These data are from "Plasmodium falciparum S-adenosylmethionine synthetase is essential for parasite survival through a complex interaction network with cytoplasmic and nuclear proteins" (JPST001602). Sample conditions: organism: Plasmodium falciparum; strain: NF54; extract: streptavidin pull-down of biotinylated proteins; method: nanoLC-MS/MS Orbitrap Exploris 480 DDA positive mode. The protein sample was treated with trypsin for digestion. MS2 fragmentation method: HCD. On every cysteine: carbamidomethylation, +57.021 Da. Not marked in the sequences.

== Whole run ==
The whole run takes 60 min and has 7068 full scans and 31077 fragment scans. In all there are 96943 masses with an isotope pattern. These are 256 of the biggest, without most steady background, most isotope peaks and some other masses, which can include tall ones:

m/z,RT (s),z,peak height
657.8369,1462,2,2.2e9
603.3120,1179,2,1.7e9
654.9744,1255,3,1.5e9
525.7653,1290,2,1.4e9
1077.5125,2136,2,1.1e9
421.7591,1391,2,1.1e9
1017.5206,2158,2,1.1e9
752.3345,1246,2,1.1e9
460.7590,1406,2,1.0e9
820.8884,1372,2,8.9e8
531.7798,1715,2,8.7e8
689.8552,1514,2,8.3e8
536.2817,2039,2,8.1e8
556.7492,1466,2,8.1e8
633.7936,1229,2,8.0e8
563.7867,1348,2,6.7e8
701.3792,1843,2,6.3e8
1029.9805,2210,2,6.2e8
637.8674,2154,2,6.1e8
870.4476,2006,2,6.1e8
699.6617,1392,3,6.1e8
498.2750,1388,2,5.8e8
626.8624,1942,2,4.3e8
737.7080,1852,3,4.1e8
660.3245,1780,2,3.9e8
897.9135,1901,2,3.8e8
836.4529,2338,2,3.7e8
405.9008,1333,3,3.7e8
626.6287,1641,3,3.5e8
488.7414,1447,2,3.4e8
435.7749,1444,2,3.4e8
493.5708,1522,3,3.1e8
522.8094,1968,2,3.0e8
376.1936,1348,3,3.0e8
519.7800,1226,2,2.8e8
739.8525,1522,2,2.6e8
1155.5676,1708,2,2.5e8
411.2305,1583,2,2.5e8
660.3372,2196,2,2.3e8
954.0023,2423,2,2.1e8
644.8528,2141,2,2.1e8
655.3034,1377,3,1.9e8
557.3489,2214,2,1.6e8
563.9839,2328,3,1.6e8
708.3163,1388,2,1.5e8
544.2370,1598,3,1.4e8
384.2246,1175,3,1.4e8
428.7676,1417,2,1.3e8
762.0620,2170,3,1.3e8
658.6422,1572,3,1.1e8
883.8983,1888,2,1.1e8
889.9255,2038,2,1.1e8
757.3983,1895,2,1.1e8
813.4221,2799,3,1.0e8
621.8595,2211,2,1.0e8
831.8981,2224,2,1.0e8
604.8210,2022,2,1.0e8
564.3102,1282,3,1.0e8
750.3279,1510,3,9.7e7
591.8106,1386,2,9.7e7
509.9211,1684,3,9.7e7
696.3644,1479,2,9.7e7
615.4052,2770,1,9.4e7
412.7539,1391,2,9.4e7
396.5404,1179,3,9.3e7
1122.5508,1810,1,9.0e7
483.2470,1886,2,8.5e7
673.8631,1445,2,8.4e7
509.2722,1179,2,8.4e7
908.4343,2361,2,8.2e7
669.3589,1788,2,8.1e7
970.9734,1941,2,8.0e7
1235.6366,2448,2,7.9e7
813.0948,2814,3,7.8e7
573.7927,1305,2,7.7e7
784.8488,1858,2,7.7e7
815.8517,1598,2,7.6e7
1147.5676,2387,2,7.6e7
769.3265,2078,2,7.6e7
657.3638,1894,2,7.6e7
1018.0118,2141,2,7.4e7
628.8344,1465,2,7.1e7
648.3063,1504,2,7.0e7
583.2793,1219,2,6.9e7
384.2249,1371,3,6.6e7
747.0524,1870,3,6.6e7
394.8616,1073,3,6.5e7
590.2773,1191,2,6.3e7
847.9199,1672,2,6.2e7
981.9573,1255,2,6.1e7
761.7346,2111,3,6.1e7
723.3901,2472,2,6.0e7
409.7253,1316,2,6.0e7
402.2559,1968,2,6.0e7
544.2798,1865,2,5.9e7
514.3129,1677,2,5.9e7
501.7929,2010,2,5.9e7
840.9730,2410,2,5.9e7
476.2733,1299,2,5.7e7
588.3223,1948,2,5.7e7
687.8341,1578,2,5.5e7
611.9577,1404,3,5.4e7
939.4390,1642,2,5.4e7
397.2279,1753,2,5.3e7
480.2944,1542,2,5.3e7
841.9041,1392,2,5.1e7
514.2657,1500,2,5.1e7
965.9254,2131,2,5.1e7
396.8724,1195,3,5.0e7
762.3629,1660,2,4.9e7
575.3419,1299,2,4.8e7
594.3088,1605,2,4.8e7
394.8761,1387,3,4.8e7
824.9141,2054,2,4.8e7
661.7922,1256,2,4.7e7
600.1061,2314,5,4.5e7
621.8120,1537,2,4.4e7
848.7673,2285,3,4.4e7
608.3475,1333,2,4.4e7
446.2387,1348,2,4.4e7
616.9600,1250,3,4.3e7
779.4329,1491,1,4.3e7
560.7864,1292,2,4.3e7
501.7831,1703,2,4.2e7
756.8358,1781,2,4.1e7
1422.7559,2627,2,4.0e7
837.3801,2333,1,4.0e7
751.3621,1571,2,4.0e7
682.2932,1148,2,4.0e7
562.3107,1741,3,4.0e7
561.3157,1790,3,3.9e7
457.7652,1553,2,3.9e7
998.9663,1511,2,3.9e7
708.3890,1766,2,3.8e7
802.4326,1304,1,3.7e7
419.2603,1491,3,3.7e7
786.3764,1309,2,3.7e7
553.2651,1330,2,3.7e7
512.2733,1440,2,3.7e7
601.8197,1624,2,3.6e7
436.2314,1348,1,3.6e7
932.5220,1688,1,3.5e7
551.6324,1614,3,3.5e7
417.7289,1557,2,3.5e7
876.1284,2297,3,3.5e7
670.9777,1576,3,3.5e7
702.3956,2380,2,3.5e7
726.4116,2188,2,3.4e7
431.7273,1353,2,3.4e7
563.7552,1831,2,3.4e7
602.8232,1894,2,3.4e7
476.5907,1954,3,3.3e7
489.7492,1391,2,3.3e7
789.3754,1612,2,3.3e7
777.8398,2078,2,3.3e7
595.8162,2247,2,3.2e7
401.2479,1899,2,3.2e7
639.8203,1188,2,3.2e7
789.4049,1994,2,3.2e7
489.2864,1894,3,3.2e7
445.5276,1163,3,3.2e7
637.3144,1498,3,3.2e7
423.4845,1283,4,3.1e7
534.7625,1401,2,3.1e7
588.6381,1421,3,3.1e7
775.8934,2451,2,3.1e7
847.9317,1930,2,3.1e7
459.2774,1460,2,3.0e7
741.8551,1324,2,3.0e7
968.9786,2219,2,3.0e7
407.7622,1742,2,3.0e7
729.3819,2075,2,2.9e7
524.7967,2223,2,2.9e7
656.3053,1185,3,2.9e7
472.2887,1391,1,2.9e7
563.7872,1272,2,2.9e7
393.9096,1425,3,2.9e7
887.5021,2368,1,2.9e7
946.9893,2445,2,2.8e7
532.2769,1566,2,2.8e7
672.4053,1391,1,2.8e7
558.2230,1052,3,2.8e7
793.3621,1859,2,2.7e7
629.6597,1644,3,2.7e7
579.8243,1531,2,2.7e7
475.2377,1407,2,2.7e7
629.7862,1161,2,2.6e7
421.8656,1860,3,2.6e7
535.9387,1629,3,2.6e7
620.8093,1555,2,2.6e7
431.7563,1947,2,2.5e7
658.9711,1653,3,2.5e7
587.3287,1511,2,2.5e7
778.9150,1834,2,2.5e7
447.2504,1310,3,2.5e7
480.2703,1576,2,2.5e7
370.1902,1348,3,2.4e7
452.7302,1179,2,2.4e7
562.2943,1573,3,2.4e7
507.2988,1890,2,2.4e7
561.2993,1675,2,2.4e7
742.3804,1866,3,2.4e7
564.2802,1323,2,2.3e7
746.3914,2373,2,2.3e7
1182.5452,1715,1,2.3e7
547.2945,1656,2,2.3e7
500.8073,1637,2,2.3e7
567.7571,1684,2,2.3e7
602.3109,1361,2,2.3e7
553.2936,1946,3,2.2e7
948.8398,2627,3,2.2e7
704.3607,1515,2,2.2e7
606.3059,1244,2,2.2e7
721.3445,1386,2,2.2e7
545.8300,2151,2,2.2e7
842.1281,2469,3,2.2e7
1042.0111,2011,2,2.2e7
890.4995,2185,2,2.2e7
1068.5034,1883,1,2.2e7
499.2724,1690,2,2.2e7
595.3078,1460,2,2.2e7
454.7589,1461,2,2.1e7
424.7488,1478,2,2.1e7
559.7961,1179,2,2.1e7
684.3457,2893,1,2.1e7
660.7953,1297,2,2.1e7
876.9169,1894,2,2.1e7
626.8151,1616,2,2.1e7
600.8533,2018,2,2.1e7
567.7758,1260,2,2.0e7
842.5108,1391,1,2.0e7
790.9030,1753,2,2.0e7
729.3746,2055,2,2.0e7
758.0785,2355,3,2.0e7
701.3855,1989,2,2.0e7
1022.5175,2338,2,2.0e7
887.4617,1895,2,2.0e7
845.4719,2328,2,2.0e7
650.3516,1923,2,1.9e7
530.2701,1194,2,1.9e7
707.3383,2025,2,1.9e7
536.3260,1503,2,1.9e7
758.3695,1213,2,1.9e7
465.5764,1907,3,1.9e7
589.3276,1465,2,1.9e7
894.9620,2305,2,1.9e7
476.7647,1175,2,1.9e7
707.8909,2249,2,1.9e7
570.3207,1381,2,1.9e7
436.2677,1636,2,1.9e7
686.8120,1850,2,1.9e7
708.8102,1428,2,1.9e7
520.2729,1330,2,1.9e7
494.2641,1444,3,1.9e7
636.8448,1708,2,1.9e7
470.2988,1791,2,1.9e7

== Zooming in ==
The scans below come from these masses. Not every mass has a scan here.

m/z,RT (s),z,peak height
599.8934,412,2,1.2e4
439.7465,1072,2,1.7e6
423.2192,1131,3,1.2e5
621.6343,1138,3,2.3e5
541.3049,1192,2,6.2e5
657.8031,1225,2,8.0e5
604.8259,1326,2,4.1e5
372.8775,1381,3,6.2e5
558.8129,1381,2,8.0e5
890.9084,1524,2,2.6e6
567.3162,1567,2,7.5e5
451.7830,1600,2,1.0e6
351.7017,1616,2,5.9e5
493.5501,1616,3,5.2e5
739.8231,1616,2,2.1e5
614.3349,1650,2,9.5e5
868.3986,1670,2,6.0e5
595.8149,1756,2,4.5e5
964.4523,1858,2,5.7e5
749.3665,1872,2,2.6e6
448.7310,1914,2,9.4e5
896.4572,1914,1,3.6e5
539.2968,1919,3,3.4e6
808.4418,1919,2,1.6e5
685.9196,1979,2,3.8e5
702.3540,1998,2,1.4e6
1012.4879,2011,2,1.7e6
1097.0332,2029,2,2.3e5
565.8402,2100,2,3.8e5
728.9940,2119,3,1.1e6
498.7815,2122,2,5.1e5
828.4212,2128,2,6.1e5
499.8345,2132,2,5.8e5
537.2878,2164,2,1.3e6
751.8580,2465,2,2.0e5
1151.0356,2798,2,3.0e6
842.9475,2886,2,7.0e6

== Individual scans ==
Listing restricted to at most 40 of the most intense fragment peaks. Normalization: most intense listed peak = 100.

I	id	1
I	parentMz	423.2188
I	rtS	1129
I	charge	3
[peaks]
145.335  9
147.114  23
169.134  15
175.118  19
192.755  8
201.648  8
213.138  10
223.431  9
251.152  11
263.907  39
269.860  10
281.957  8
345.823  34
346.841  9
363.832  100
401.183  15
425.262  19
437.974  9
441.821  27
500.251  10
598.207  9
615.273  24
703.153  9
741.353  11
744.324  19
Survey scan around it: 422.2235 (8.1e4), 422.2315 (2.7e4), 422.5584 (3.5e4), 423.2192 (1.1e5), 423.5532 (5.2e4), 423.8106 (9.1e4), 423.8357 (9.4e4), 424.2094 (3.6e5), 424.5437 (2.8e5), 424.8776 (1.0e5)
Peak assignments:
ion	m/z
y1 +R	175.118
y3 +LH	425.262
y3^2+	213.138
b3 +RED	401.183
b4 +V	500.251
b5 +D	615.273
b6 +E	744.324
Sequence: REDVDEVLHR
Estimated confidence: 99%
Other contenders: n/a

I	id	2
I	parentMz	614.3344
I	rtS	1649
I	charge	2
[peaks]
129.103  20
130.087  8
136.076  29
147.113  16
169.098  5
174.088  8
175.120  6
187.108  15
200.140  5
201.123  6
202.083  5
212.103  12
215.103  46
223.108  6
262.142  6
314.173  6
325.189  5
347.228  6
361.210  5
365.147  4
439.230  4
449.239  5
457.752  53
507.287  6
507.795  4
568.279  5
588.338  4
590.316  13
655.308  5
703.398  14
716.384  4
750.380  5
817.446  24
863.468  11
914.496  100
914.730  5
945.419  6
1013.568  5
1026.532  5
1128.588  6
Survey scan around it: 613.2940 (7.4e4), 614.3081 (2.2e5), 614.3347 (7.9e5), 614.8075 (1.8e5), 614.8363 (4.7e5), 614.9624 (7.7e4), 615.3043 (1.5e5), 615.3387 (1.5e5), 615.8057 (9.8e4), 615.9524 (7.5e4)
Peak assignments:
ion	m/z
y1 +K	147.113
y3 +SL	347.228
y5 +NE	590.316
y6 +I	703.398
y7 +N	817.446
y8 +P	914.496
y8^2+	457.752
y9 +V	1013.568
y9^2+	507.287
y10 +D	1128.588
b2 +VD	215.103
b3 +V	314.173
y1-18	129.103
y1-17	130.087
y8-17^2+	449.239
a2	187.108
int(SL)	201.123
int(PN)	212.103
int(PNI)	325.189
int(PNIN)	439.230
int(PNINES)	655.308
Sequence: VDVPNINESLK
Estimated confidence: 99%
Other contenders: n/a

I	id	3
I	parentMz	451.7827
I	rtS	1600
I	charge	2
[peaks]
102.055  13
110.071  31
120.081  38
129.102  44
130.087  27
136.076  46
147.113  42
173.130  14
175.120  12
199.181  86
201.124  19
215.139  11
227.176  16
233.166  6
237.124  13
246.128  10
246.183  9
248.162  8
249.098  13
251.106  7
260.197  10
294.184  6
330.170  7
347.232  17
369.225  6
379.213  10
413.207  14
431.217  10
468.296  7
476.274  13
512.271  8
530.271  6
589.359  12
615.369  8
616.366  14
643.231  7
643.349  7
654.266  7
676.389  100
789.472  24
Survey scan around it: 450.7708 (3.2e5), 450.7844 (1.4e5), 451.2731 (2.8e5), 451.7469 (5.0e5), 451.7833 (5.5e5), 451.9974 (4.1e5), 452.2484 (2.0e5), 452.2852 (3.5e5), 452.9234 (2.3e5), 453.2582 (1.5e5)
Peak assignments:
ion	m/z
y1 +K	147.113
y2 +V	246.183
y3 +T	347.232
y4 +E	476.274
y5 +L	589.359
y6 +S	676.389
y7 +I	789.472
b2 +II	227.176
y1-18	129.102
y1-17	130.087
a2	199.181
int(IS-28)	173.130
int(IS)	201.124
int(SLE)	330.170
int(SLET)	431.217
imm. E	102.055
Sequence: IISLETVK
Estimated confidence: 99%
Other contenders: n/a

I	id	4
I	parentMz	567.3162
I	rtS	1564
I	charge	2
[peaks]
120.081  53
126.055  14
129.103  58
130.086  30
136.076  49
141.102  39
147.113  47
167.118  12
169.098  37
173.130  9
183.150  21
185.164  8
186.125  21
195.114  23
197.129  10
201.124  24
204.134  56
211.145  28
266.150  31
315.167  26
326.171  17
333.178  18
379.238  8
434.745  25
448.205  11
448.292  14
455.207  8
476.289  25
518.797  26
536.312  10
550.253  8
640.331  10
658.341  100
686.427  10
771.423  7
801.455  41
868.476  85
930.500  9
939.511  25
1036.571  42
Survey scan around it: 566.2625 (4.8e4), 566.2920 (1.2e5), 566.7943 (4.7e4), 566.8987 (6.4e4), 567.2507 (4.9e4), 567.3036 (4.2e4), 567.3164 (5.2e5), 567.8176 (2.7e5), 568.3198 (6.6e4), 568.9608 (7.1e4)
Peak assignments:
ion	m/z
y1 +K	147.113
y2 +G	204.134
y3 +E	333.178
y4 +D	448.205
y6 +PL	658.341
y7 +L	771.423
y8 +P	868.476
y8^2+	434.745
y9 +A	939.511
y10 +P	1036.571
b2 +PP	195.114
b3 +A	266.150
b5 +PL	476.289
b7 +PL	686.427
b8 +D	801.455
b9 +E	930.500
y1-18	129.103
y1-17	130.086
y2-18	186.125
y3-18	315.167
y6-18	640.331
a2	167.118
a5	448.292
int(PA-28)	141.102
int(PA)	169.098
int(PL-28)	183.150
int(PL)	211.145
int(PLD)	326.171
int(PAPL)	379.238
int(PLPLD)	536.312
Sequence: PPAPLPLDEGK
Estimated confidence: 99%
Other contenders: n/a

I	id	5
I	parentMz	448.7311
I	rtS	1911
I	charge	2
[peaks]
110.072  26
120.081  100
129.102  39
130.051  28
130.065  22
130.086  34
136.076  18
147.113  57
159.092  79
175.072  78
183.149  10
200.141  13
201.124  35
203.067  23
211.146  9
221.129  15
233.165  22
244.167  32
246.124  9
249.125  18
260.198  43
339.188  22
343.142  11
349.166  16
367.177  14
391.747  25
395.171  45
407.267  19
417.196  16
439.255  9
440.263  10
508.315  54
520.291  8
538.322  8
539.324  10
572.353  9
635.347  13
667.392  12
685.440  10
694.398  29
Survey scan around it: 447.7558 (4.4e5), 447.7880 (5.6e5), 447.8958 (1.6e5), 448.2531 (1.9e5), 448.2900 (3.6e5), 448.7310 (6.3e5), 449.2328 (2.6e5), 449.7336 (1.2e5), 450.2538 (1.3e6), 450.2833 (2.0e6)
Peak assignments:
ion	m/z
y1 +K	147.113
y2 +L	260.198
y3 +F	407.267
y4 +T	508.315
y5 +W	694.398
b2 +DS	203.067
y1-18	129.102
y1-17	130.086
y5-17^2+	339.188
a2	175.072
int(TF-28)	221.129
int(TF)	249.125
imm. F	120.081
imm. W	159.092
Sequence: DSWTFLK
Estimated confidence: 99%
Other contenders: n/a

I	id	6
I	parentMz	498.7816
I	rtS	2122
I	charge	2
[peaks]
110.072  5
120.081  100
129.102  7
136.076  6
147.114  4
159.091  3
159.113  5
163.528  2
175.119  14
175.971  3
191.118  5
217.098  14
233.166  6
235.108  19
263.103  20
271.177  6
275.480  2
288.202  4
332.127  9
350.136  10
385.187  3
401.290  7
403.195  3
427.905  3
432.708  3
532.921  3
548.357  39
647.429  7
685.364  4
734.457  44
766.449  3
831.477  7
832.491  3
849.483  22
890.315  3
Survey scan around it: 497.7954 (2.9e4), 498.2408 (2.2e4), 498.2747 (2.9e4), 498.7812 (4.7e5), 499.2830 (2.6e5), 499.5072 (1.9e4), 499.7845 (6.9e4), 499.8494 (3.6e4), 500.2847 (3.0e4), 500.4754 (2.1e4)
Peak assignments:
ion	m/z
y1 +R	175.119
y2 +L	288.202
y3 +I	401.290
y4 +F	548.357
y5 +V	647.429
y6 +S	734.457
y7 +D	849.483
b2 +FD	263.103
b3 +S	350.136
y2-17	271.177
y7-18	831.477
b3-18	332.127
a2	235.108
imm. F	120.081
Sequence: FDSVFILR
Estimated confidence: 99%
Other contenders: n/a

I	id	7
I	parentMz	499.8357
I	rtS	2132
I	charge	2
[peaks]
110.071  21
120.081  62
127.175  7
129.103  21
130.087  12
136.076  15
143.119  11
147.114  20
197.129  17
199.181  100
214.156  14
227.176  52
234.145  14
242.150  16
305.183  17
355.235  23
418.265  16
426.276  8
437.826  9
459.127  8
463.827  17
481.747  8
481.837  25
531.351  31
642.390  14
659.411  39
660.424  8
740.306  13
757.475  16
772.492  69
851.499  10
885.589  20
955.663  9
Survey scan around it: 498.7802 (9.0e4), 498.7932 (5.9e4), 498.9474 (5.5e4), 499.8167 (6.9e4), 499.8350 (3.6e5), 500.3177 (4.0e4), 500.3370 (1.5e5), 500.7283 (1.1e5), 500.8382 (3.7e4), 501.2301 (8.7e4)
Peak assignments:
ion	m/z
y1 +K	147.114
y2 +S	234.145
y3 +A	305.183
y4 +L	418.265
y5 +L	531.351
y6 +Q	659.411
y7 +I	772.492
y8 +L	885.589
b2 +IL	227.176
y1-18	129.103
y1-17	130.087
y6-17	642.390
a2	199.181
int(IQ-28)	214.156
int(IQ)	242.150
int(LIQ)	355.235
Sequence: ILIQLLASK
Estimated confidence: 99%
Other contenders: n/a

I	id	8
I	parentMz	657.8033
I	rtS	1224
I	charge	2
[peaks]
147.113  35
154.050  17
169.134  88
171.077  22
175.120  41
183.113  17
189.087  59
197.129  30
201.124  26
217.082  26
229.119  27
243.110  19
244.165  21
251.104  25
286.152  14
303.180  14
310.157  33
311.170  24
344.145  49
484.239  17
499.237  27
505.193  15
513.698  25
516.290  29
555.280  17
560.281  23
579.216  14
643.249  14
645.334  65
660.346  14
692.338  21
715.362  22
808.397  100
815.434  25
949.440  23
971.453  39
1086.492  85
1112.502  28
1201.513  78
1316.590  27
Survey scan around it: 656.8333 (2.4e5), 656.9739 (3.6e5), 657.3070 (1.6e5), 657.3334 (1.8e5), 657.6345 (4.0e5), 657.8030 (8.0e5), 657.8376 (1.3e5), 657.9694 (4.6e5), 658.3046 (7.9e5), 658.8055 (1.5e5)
Peak assignments:
ion	m/z
y1 +R	175.120
y2 +Q	303.180
y4 +NV	516.290
y5 +E	645.334
y6 +Y	808.397
y7 +Y	971.453
y8 +D	1086.492
y9 +D	1201.513
b2 +ID	229.119
b3 +D	344.145
y2-17	286.152
a2	201.124
Sequence: IDDYYENVQR
Estimated confidence: 99%
Other contenders: n/a

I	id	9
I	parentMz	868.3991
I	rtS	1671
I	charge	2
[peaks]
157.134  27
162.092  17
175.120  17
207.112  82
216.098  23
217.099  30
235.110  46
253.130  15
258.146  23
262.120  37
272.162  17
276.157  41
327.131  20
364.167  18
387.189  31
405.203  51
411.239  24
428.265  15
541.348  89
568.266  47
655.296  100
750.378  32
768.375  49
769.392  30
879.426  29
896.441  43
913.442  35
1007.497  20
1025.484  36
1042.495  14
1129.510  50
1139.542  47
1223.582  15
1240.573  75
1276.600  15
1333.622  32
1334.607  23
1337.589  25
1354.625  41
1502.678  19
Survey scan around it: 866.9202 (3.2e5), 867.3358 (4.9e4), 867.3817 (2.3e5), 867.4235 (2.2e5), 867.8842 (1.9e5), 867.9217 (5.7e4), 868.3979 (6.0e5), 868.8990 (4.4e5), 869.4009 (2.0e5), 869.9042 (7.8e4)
Peak assignments:
ion	m/z
y2 +EK	276.157
y3 +E	405.203
y4 +Y	568.266
y5 +S	655.296
y6 +L	768.375
y7 +Q	896.441
y8 +E	1025.484
y9 +N	1139.542
y10 +T	1240.573
y11 +N	1354.625
b2 +FS	235.110
y2-18	258.146
y3-18	387.189
y6-18	750.378
y7-17	879.426
y11-17	1337.589
b2-18	217.099
b3-18	364.167
a2	207.112
int(NT)	216.098
int(FN)	262.120
Sequence: FSFNTNEQLSYEEK
Estimated confidence: 99%
Other contenders: n/a

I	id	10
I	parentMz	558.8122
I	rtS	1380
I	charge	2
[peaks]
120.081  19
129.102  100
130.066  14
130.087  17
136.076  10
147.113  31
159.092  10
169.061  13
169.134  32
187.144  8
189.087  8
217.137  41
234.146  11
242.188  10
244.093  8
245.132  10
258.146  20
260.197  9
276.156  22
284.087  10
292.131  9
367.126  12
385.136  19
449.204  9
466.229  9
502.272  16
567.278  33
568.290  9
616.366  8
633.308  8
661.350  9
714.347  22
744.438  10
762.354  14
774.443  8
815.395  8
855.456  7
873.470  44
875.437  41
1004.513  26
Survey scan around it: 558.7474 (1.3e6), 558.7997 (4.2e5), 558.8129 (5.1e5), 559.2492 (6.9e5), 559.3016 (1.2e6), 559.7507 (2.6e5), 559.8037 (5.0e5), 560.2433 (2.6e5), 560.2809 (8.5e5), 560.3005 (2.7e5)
Peak assignments:
ion	m/z
y1 +K	147.113
y2 +E	276.156
y5 +IDE	633.308
y6 +E	762.354
y7 +L	875.437
y8^2+ +K	502.272
b2 +LK	242.188
y1-18	129.102
y1-17	130.087
y2-18	258.146
b4-17^2+	234.146
Sequence: LKLEIDEEK
Estimated confidence: 98%
Other contenders: n/a

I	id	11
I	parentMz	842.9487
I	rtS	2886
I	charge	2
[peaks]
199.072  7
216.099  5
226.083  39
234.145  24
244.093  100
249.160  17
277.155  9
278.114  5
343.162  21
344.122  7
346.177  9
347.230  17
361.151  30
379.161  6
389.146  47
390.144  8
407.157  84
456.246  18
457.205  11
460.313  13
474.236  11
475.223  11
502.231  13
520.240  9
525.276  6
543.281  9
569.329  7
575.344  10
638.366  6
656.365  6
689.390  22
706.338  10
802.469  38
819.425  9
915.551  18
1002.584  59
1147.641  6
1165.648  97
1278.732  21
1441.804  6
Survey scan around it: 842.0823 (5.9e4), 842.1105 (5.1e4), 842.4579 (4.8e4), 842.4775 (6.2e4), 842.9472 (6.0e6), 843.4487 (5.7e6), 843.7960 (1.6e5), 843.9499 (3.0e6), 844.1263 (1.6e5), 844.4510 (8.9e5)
Peak assignments:
ion	m/z
y2 +SK	234.145
y3 +I	347.230
y4 +I	460.313
y5 +D	575.344
y6 +N	689.390
y7 +L	802.469
y8 +I	915.551
y9 +S	1002.584
y10 +Y	1165.648
y11 +I	1278.732
y12 +Y	1441.804
b2 +EN	244.093
b3 +Y	407.157
b4 +I	520.240
y10-18	1147.641
b2-18	226.083
b3-18	389.146
b4-18	502.231
a2	216.099
a3	379.161
int(YI-28)	249.160
int(YI)	277.155
int(NY)	278.114
int(LND)	343.162
int(ILND)	456.246
Sequence: ENYIYSILNDIISK
Estimated confidence: 99%
Other contenders: n/a

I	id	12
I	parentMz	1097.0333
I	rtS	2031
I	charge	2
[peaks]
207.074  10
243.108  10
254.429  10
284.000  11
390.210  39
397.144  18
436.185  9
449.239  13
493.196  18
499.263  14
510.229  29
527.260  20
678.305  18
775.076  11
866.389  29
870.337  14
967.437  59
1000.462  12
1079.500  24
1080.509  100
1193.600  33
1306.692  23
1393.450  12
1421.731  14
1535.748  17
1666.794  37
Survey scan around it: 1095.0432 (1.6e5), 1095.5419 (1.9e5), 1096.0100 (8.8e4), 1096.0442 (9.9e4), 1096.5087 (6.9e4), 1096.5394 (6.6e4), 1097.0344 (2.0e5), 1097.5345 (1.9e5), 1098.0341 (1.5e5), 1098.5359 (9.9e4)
Peak assignments:
ion	m/z
y4	449.239
y6 +ND	678.305
y8 +ST	866.389
y9 +T	967.437
y10 +I	1080.509
y11 +I	1193.600
y12 +L	1306.692
y13 +D	1421.731
y14 +N	1535.748
y15 +M	1666.794
b3 +GGQ	243.108
b6 +GNI	527.260
b10	1000.462
b5-17	397.144
b6-17	510.229
b9-17	870.337
a6	499.263
Sequence: GGQGNIMNDLIITSTNDSTNK
Estimated confidence: 99%
Other contenders: n/a

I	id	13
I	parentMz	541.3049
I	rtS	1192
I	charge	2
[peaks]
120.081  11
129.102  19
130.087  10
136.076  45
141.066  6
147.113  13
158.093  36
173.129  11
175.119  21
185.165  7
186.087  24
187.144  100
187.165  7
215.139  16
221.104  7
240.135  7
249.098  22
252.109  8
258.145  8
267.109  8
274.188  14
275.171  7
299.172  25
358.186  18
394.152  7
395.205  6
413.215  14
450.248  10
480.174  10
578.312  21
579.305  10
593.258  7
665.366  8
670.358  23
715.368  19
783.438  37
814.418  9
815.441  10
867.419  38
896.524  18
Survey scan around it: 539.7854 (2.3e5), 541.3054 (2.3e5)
Peak assignments:
ion	m/z
y1 +K	147.113
y3 +HE	413.215
y6 +SGI	670.358
y7 +I	783.438
y8 +I	896.524
b2 +NA	186.087
b3 +I	299.172
y1-18	129.102
y1-17	130.087
y2-18	258.145
y3-18	395.205
a2	158.093
Sequence: NAIISGIHEK
Estimated confidence: 99%
Other contenders: n/a

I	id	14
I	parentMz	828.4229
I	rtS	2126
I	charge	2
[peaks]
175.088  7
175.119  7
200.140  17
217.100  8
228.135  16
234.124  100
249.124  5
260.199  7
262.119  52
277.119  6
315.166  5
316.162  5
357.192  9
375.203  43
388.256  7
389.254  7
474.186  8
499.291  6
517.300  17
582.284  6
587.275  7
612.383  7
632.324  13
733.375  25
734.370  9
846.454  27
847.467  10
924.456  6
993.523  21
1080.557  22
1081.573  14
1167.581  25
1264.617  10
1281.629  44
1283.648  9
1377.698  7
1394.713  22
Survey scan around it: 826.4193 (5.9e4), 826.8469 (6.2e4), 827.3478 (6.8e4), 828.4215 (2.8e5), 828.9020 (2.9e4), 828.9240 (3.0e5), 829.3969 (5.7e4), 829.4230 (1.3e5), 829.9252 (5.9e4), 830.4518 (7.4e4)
Peak assignments:
ion	m/z
y2 +IK	260.199
y3 +Q	388.256
y4 +E	517.300
y5 +D	632.324
y6 +T	733.375
y7 +L	846.454
y8 +F	993.523
y9 +S	1080.557
y10 +S	1167.581
y11 +N	1281.629
y12 +L	1394.713
b2 +NF	262.119
b3 +L	375.203
y4-18	499.291
y11-17	1264.617
y12-17	1377.698
b3-18	357.192
a2	234.124
int(LN-28)	200.140
int(LN)	228.135
int(LNS)	315.166
int(TDEQ)	474.186
Sequence: NFLNSSFLTDEQIK
Estimated confidence: 99%
Other contenders: n/a

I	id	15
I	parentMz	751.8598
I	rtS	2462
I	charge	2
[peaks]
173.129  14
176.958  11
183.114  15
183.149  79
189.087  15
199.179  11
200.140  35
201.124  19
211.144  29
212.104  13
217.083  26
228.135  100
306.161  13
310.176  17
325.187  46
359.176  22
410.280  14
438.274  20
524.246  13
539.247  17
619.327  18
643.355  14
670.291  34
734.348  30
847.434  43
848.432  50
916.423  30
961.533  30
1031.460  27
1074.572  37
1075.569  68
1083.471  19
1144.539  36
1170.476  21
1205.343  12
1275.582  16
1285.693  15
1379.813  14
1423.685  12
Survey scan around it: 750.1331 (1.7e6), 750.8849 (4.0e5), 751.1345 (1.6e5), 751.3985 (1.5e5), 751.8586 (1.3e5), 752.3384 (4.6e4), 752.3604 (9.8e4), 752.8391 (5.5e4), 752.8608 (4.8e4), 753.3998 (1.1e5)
Peak assignments:
ion	m/z
y2 +YK	310.176
y4 +ND	539.247
y5 +M	670.291
y7 +FV	916.423
y8 +D	1031.460
y9 +L	1144.539
y10 +M	1275.582
b2 +IN	228.135
b3 +M	359.176
b6 +LDF	734.348
a2	200.140
Sequence: INMLDFVMNDYK
Estimated confidence: 99%
Other contenders: n/a

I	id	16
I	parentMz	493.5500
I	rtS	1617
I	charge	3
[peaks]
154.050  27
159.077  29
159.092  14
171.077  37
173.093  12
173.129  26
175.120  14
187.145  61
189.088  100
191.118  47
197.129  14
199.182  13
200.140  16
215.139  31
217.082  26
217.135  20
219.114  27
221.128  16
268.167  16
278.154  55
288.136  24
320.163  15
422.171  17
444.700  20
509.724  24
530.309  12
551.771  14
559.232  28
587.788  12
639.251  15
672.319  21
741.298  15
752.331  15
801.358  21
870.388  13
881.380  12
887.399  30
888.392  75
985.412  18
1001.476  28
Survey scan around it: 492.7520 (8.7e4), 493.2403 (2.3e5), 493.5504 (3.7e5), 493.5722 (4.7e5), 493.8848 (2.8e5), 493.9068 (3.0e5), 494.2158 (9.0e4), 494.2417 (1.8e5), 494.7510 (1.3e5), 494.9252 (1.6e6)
Peak assignments:
ion	m/z
y2 +MK	278.154
y5 +DMD	639.251
y6 +I	752.331
y7 +E	881.380
y8^2+ +H	509.724
b2 +SE	217.082
a2	189.088
Sequence: SEPFHEIDMDMK
Estimated confidence: 99%
Other contenders: n/a
Probable second peptide in the scan: GTFATLSELHCDK (3+), giving b2 159.077, y3 422.171, y4 559.232, y5 672.319, y6 801.358, y7 888.392, y8 1001.476

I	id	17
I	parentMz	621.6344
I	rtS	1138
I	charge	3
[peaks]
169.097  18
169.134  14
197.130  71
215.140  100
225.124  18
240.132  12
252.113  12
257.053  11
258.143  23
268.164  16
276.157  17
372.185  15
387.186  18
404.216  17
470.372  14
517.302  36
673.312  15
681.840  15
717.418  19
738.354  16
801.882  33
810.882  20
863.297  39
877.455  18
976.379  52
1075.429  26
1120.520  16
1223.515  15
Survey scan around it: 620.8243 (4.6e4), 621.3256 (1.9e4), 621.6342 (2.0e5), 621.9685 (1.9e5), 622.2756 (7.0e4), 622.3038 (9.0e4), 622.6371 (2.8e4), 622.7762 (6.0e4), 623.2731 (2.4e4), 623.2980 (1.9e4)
Peak assignments:
ion	m/z
y2 +EK	276.157
y3 +Q	404.216
y4 +I	517.302
y6 +SI	717.418
y7 +C	877.455
y9 +EN	1120.520
y11^2+ +NK	681.840
y13^2+ +EE	810.882
b6^2+	372.185
y2-18	258.143
y3-17	387.186
y13-18^2+	801.882
b2-18	225.124
a2	215.140
Sequence: EIEENKENCSIIQEK
Estimated confidence: 99%
Other contenders: n/a

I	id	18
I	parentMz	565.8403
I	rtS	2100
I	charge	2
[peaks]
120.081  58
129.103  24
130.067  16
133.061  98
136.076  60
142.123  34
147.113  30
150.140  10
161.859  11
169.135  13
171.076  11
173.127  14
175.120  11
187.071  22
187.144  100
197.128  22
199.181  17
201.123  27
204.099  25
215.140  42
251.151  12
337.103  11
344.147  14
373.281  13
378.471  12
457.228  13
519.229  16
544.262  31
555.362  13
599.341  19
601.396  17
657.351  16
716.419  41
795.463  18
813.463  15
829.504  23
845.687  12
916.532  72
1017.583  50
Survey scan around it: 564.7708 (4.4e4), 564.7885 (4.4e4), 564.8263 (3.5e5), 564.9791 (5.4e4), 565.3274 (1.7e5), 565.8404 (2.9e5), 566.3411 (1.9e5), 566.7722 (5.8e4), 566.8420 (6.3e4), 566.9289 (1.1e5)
Peak assignments:
ion	m/z
y1 +K	147.113
y3 +LI	373.281
y5 +ID	601.396
y6 +D	716.419
y7 +L	829.504
y8 +S	916.532
y9 +T	1017.583
b2 +IT	215.140
y1-18	129.103
b2-18	197.128
a2	187.144
int(DID)	344.147
int(LDID)	457.228
Sequence: ITSLDIDLIK
Estimated confidence: 99%
Other contenders: n/a

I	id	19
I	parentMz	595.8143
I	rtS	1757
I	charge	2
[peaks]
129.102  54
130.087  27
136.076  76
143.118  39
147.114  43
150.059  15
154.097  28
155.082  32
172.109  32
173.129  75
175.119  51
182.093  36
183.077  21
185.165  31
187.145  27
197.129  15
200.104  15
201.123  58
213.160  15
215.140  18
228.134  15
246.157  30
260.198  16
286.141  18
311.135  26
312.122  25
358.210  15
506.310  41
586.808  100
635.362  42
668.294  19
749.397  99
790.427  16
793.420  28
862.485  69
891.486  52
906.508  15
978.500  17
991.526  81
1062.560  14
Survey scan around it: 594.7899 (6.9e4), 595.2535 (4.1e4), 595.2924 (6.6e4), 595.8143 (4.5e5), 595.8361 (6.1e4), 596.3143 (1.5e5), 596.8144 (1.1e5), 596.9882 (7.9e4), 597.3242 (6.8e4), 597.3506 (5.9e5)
Peak assignments:
ion	m/z
y1 +R	175.119
y2 +A	246.157
y4 +FL	506.310
y5 +E	635.362
y6 +N	749.397
y7 +L	862.485
y8 +E	991.526
y9 +A	1062.560
b2 +QA	200.104
b2-18	182.093
b2-17	183.077
b3-18	311.135
b3-17	312.122
b6-17	668.294
a2	172.109
precursor-18^2+	586.808
int(LN)	228.134
Sequence: QAELNEFLAR
Estimated confidence: 99%
Other contenders: n/a

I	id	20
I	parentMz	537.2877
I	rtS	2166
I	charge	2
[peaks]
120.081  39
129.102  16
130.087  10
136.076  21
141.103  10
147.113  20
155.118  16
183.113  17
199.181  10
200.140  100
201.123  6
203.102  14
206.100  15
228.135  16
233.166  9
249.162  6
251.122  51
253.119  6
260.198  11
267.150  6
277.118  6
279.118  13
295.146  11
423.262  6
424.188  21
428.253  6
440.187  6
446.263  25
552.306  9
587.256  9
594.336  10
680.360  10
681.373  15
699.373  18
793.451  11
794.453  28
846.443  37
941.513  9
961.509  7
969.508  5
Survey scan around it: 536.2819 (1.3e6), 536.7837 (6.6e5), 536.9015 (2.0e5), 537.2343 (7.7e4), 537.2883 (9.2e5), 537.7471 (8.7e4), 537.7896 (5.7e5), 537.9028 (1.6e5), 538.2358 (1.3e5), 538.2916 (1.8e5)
Peak assignments:
ion	m/z
y1 +K	147.113
y2 +I	260.198
y3 +Y	423.262
y4 +E	552.306
y5 +F	699.373
y6 +F	846.443
b2 +NI	228.135
y1-18	129.102
y1-17	130.087
y7-18	941.513
a2	200.140
int(FF-28)	267.150
int(FE)	277.118
int(FF)	295.146
int(FFE)	424.188
int(FEY)	440.187
int(FFEY)	587.256
imm. F	120.081
imm. Y	136.076
Sequence: NIFFEYIK
Estimated confidence: 99%
Other contenders: n/a

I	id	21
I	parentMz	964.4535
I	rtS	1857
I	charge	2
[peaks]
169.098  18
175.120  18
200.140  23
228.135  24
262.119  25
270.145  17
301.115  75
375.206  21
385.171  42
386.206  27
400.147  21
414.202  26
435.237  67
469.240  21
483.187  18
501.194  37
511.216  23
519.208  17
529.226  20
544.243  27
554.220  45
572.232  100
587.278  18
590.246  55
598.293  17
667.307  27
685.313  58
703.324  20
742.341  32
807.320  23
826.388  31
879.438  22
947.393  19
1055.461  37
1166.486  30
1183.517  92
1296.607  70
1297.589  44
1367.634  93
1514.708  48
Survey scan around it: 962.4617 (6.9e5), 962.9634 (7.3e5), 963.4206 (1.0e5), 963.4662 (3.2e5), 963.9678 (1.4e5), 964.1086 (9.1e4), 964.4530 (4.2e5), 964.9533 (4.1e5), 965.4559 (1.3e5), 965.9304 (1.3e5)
Peak assignments:
ion	m/z
y1 +R	175.120
y3 +PY	435.237
y6 +NNY	826.388
y8 +ND	1055.461
y9 +Q	1183.517
y10 +I	1296.607
y11 +A	1367.634
y12 +F	1514.708
b3 +ADN	301.115
b4 +L	414.202
y9-17	1166.486
b5-17	544.243
a4	386.206
int(NL-28)	200.140
int(NL)	228.135
int(NLF)	375.206
Sequence: ADNLFAIQNDNNYPYR
Estimated confidence: 99%
Other contenders: n/a

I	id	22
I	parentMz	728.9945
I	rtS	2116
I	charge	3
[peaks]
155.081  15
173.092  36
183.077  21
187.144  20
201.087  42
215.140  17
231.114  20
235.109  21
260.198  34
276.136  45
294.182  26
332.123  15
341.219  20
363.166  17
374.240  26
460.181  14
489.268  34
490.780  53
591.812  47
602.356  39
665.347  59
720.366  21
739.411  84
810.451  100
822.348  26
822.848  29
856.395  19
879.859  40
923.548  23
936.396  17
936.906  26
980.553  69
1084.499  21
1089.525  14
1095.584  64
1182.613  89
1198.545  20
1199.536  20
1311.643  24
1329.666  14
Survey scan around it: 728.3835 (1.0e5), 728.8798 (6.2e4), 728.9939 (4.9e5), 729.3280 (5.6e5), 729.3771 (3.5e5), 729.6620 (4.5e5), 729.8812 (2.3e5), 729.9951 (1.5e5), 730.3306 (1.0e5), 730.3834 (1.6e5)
Peak assignments:
ion	m/z
y2 +FK	294.182
y9	1089.525
y13^2+	822.348
y14^2+ +D	879.859
b2 +EA	201.087
b2-18	183.077
a2	173.092
y13^2+ isotope	822.848
Sequence: EALLDSCFCHDVDSELFK
Estimated confidence: 90%
Other contenders: n/a

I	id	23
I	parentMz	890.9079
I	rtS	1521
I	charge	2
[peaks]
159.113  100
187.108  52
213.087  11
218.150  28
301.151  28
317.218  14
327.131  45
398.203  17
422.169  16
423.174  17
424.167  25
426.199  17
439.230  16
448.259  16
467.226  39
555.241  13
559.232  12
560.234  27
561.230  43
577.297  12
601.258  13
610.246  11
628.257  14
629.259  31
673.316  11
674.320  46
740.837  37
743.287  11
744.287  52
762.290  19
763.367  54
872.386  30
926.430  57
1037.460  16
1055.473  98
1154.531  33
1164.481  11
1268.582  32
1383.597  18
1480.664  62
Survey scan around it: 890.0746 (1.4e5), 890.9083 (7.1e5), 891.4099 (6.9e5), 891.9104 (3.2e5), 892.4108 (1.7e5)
Peak assignments:
ion	m/z
y2 +AK	218.150
y3 +V	317.218
y4 +M	448.259
y5 +E	577.297
y7 +GE	763.367
y8 +Y	926.430
y9 +E	1055.473
y10 +V	1154.531
y11 +N	1268.582
y12 +D	1383.597
y13 +P	1480.664
y13^2+	740.837
b2 +SV	187.108
b3 +N	301.151
b4 +P	398.203
y9-18	1037.460
b6-17	610.246
a2	159.113
int(PD)	213.087
int(NPD)	327.131
int(VNPD)	426.199
int(PDNVE)	555.241
Sequence: SVNPDNVEYGEEMVAK
Estimated confidence: 99%
Other contenders: n/a

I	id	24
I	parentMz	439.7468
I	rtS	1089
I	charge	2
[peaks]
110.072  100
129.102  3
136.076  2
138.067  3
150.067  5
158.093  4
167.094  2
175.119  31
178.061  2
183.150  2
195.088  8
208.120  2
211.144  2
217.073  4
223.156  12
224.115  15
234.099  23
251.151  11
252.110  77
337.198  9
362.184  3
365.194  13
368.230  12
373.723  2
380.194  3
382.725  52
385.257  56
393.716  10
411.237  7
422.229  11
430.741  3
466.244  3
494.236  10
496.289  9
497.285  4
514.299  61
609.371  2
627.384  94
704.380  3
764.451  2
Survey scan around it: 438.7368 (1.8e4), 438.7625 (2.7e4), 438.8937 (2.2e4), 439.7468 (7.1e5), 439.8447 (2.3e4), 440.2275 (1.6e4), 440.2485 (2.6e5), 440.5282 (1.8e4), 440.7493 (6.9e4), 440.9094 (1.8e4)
Peak assignments:
ion	m/z
y1 +R	175.119
y3 +PL	385.257
y5 +EL	627.384
b2 +HN	252.110
b4 +EL	494.236
b6 +PL	704.380
y1-17	158.093
y3-17	368.230
y5-18	609.371
b2-18	234.099
a2	224.115
a4	466.244
precursor-18^2+	430.741
int(LP-28)	183.150
int(LP)	211.144
imm. H	110.072
Sequence: HNELPLR
Estimated confidence: 70%
Other contenders: another sequence or form, 30%

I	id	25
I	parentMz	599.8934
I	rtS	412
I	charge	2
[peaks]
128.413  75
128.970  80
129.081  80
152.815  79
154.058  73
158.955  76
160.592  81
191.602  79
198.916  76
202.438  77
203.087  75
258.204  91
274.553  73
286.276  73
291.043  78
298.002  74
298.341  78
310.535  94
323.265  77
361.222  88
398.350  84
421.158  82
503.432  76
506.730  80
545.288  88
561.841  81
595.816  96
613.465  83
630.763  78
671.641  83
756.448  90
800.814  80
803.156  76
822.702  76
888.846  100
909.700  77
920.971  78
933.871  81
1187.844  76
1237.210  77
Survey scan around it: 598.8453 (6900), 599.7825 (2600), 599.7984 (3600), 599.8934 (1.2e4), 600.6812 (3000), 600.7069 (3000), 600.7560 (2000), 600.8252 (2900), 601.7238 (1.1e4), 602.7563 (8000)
Peak assignments: no assignments
Sequence: none found

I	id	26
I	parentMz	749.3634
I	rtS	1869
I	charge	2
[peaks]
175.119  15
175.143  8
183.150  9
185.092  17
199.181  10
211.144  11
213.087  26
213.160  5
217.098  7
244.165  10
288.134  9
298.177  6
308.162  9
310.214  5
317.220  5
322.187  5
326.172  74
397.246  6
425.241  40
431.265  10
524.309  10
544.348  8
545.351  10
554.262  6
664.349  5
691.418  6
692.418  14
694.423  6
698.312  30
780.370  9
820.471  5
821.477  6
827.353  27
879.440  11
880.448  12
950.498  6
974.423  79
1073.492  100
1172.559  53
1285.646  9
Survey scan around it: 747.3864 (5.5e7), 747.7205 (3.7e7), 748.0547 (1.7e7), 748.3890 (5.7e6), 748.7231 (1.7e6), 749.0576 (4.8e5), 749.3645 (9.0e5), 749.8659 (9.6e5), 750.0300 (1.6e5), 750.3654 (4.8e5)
Peak assignments:
ion	m/z
y1 +R	175.119
y4 +YSE	554.262
y6 +GS	698.312
y7 +E	827.353
y8 +F	974.423
y9 +V	1073.492
y10 +V	1172.559
y11 +I	1285.646
b2 +DP	213.087
b3 +I	326.172
b4 +V	425.241
b5 +V	524.309
b3-18	308.162
a2	185.092
a3	298.177
a4	397.246
int(PI-28)	183.150
int(PI)	211.144
int(IV)	213.160
int(PIV)	310.214
Sequence: DPIVVFEGSYSER
Estimated confidence: 90%
Other contenders: n/a

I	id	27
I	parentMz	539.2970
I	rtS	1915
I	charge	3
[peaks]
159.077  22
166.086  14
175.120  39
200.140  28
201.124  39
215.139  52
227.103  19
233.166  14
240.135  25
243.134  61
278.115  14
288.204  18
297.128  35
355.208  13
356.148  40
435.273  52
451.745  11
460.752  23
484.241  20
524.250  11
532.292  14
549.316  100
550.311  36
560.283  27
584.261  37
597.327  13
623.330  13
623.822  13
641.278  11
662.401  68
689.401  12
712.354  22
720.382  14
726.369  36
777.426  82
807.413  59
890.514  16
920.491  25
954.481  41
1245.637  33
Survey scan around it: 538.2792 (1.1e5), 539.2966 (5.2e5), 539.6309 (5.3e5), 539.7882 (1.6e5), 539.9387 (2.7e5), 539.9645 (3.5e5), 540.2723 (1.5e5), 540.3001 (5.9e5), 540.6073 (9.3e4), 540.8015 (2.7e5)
Peak assignments:
ion	m/z
y1 +R	175.120
y2 +I	288.204
y3 +F	435.273
y4 +N	549.316
y5 +I	662.401
y6 +D	777.426
y7 +I	890.514
y10^2+ +PEE	623.330
b2 +IE	243.134
b5 +KPE	597.327
b6 +E	726.369
b8 +ID	954.481
y4-17	532.292
a2	215.139
int(PE)	227.103
int(PEE)	356.148
int(EKPE)	484.241
int(PEEID)	584.261
Sequence: IEKPEEIDINFIR
Estimated confidence: 99%
Other contenders: n/a

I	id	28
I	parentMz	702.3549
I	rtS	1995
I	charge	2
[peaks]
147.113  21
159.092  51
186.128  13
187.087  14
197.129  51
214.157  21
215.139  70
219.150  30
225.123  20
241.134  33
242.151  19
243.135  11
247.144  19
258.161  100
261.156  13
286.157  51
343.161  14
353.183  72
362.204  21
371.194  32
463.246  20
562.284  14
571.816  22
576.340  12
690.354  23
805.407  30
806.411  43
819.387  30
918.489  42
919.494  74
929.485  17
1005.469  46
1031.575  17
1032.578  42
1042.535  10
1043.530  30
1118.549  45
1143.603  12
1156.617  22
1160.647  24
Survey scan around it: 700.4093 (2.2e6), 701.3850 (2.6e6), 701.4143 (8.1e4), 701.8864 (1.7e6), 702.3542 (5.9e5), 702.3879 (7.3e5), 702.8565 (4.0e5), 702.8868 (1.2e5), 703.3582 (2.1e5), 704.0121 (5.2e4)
Peak assignments:
ion	m/z
y1 +K	147.113
y2 +N	261.156
y5 +VSD	562.284
y7 +EQ	819.387
y8 +W	1005.469
y9 +I	1118.549
b2 +WV	286.157
a2	258.161
imm. W	159.092
Sequence: WVIWEQVSDNK
Estimated confidence: 99%
Other contenders: n/a

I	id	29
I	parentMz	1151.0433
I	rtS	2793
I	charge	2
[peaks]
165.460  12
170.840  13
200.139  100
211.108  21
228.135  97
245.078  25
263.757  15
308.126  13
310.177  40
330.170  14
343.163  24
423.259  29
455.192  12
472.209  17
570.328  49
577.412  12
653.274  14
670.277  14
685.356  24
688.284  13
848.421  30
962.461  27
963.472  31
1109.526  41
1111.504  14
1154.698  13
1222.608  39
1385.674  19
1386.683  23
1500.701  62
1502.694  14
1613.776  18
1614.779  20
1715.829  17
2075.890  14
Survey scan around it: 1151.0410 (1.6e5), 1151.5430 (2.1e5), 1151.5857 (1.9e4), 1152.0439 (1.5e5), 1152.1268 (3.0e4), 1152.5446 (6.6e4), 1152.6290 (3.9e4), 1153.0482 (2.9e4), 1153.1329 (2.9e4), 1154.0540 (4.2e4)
Peak assignments:
ion	m/z
y2 +YK	310.177
y3 +L	423.259
y4 +F	570.328
y5 +D	685.356
y6 +Y	848.421
y7 +N	962.461
y8 +F	1109.526
y9 +L	1222.608
y10 +Y	1385.674
y11 +D	1500.701
y12 +L	1613.776
b2 +NL	228.135
b3 +D	343.163
b4 +E	472.209
b6 +DT	688.284
b2-17	211.108
b6-18	670.277
a2	200.139
int(DE)	245.078
y7 isotope	963.472
y10 isotope	1386.683
y12 isotope	1614.779
Sequence: NLDEDTLDYLFNYDFLYK
Estimated confidence: 99%
Other contenders: n/a

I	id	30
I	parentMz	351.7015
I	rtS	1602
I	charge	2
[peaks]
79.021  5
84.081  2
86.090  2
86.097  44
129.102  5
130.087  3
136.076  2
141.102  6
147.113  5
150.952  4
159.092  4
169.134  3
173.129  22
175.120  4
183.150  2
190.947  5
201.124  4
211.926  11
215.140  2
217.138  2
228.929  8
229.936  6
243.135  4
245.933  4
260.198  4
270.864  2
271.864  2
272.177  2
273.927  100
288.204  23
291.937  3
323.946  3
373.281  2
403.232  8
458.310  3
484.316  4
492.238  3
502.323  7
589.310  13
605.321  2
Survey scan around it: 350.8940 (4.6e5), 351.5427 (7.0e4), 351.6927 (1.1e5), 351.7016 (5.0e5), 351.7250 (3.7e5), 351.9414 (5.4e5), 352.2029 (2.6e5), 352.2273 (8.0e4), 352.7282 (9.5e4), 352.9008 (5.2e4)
Peak assignments: no assignments
Sequence: no reliable match

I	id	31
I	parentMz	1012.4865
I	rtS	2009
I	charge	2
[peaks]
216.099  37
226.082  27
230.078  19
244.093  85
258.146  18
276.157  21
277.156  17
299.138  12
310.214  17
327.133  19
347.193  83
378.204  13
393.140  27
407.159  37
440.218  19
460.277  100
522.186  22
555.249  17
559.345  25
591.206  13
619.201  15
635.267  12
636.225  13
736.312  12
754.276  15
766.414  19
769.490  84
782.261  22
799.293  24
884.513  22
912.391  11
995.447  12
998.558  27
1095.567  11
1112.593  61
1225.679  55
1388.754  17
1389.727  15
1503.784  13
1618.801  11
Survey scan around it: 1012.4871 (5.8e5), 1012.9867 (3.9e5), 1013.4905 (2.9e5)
Peak assignments:
ion	m/z
y2 +EK	276.157
y3 +A	347.193
y4 +I	460.277
y5 +V	559.345
y7 +PL	769.490
y8 +D	884.513
y9 +N	998.558
y10 +N	1112.593
y11 +L	1225.679
y12 +Y	1388.754
b2 +NE	244.093
b3 +Y	407.159
b4 +D	522.186
b5 +N	636.225
b6 +Y	799.293
b7 +L	912.391
y2-18	258.146
y10-17	1095.567
b2-18	226.082
b5-17	619.201
b6-17	782.261
a2	216.099
int(DN)	230.078
int(YL)	277.156
int(PLV)	310.214
int(NDP)	327.133
int(YDN)	393.140
int(NDPL)	440.218
Sequence: NEYDNYLNNDPLVIAEK
Estimated confidence: 99%
Other contenders: n/a

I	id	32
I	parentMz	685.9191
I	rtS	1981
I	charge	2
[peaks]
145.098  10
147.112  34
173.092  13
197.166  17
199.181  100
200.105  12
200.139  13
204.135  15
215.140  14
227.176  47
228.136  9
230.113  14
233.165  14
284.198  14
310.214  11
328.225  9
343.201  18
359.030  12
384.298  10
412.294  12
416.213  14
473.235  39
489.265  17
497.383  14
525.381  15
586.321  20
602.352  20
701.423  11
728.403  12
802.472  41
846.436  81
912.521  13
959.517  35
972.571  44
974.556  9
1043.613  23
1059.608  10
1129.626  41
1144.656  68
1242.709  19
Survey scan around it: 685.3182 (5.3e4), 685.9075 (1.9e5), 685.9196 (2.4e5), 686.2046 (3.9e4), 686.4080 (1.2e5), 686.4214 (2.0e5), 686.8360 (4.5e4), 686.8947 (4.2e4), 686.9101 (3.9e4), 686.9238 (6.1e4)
Peak assignments:
ion	m/z
y1 +K	147.112
y4 +QVD	489.265
y5 +I	602.352
y6 +V	701.423
y7 +T	802.472
y9 +GI	972.571
y10 +A	1043.613
y11 +T	1144.656
b2 +II	227.176
b3 +T	328.225
y3-18	343.201
b3-18	310.214
a2	199.181
int(TA-28)	145.098
int(TA)	173.092
int(QV-28)	200.139
int(IT)	215.140
int(QV)	228.136
int(TAG)	230.113
Sequence: IITAGITVIQVDK
Estimated confidence: 99%
Other contenders: n/a

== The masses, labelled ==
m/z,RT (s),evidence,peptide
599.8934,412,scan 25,unassigned
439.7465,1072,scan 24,HNELPLR (uncertain)
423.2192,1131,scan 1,REDVDEVLHR
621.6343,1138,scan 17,EIEENKENCSIIQEK
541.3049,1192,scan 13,NAIISGIHEK
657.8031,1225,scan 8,IDDYYENVQR
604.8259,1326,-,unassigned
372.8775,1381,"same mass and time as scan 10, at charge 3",LKLEIDEEK
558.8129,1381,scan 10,LKLEIDEEK
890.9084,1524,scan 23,SVNPDNVEYGEEMVAK
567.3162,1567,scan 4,PPAPLPLDEGK
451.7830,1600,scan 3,IISLETVK
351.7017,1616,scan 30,unassigned
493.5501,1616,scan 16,SEPFHEIDMDMK
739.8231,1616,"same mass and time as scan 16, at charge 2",SEPFHEIDMDMK
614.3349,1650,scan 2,VDVPNINESLK
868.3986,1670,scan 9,FSFNTNEQLSYEEK
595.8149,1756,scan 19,QAELNEFLAR
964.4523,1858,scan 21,ADNLFAIQNDNNYPYR
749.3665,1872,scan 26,DPIVVFEGSYSER
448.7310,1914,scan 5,DSWTFLK
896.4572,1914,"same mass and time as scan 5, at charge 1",DSWTFLK
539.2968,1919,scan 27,IEKPEEIDINFIR
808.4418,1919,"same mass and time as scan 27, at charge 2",IEKPEEIDINFIR
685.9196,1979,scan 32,IITAGITVIQVDK
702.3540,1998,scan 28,WVIWEQVSDNK
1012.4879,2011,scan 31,NEYDNYLNNDPLVIAEK
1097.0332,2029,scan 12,GGQGNIMNDLIITSTNDSTNK
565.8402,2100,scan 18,ITSLDIDLIK
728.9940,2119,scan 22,EALLDSCFCHDVDSELFK
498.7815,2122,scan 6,FDSVFILR
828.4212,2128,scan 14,NFLNSSFLTDEQIK
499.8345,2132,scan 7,ILIQLLASK
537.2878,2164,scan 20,NIFFEYIK
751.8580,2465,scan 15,INMLDFVMNDYK
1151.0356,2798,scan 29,NLDEDTLDYLFNYDFLYK
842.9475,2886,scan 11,ENYIYSILNDIISK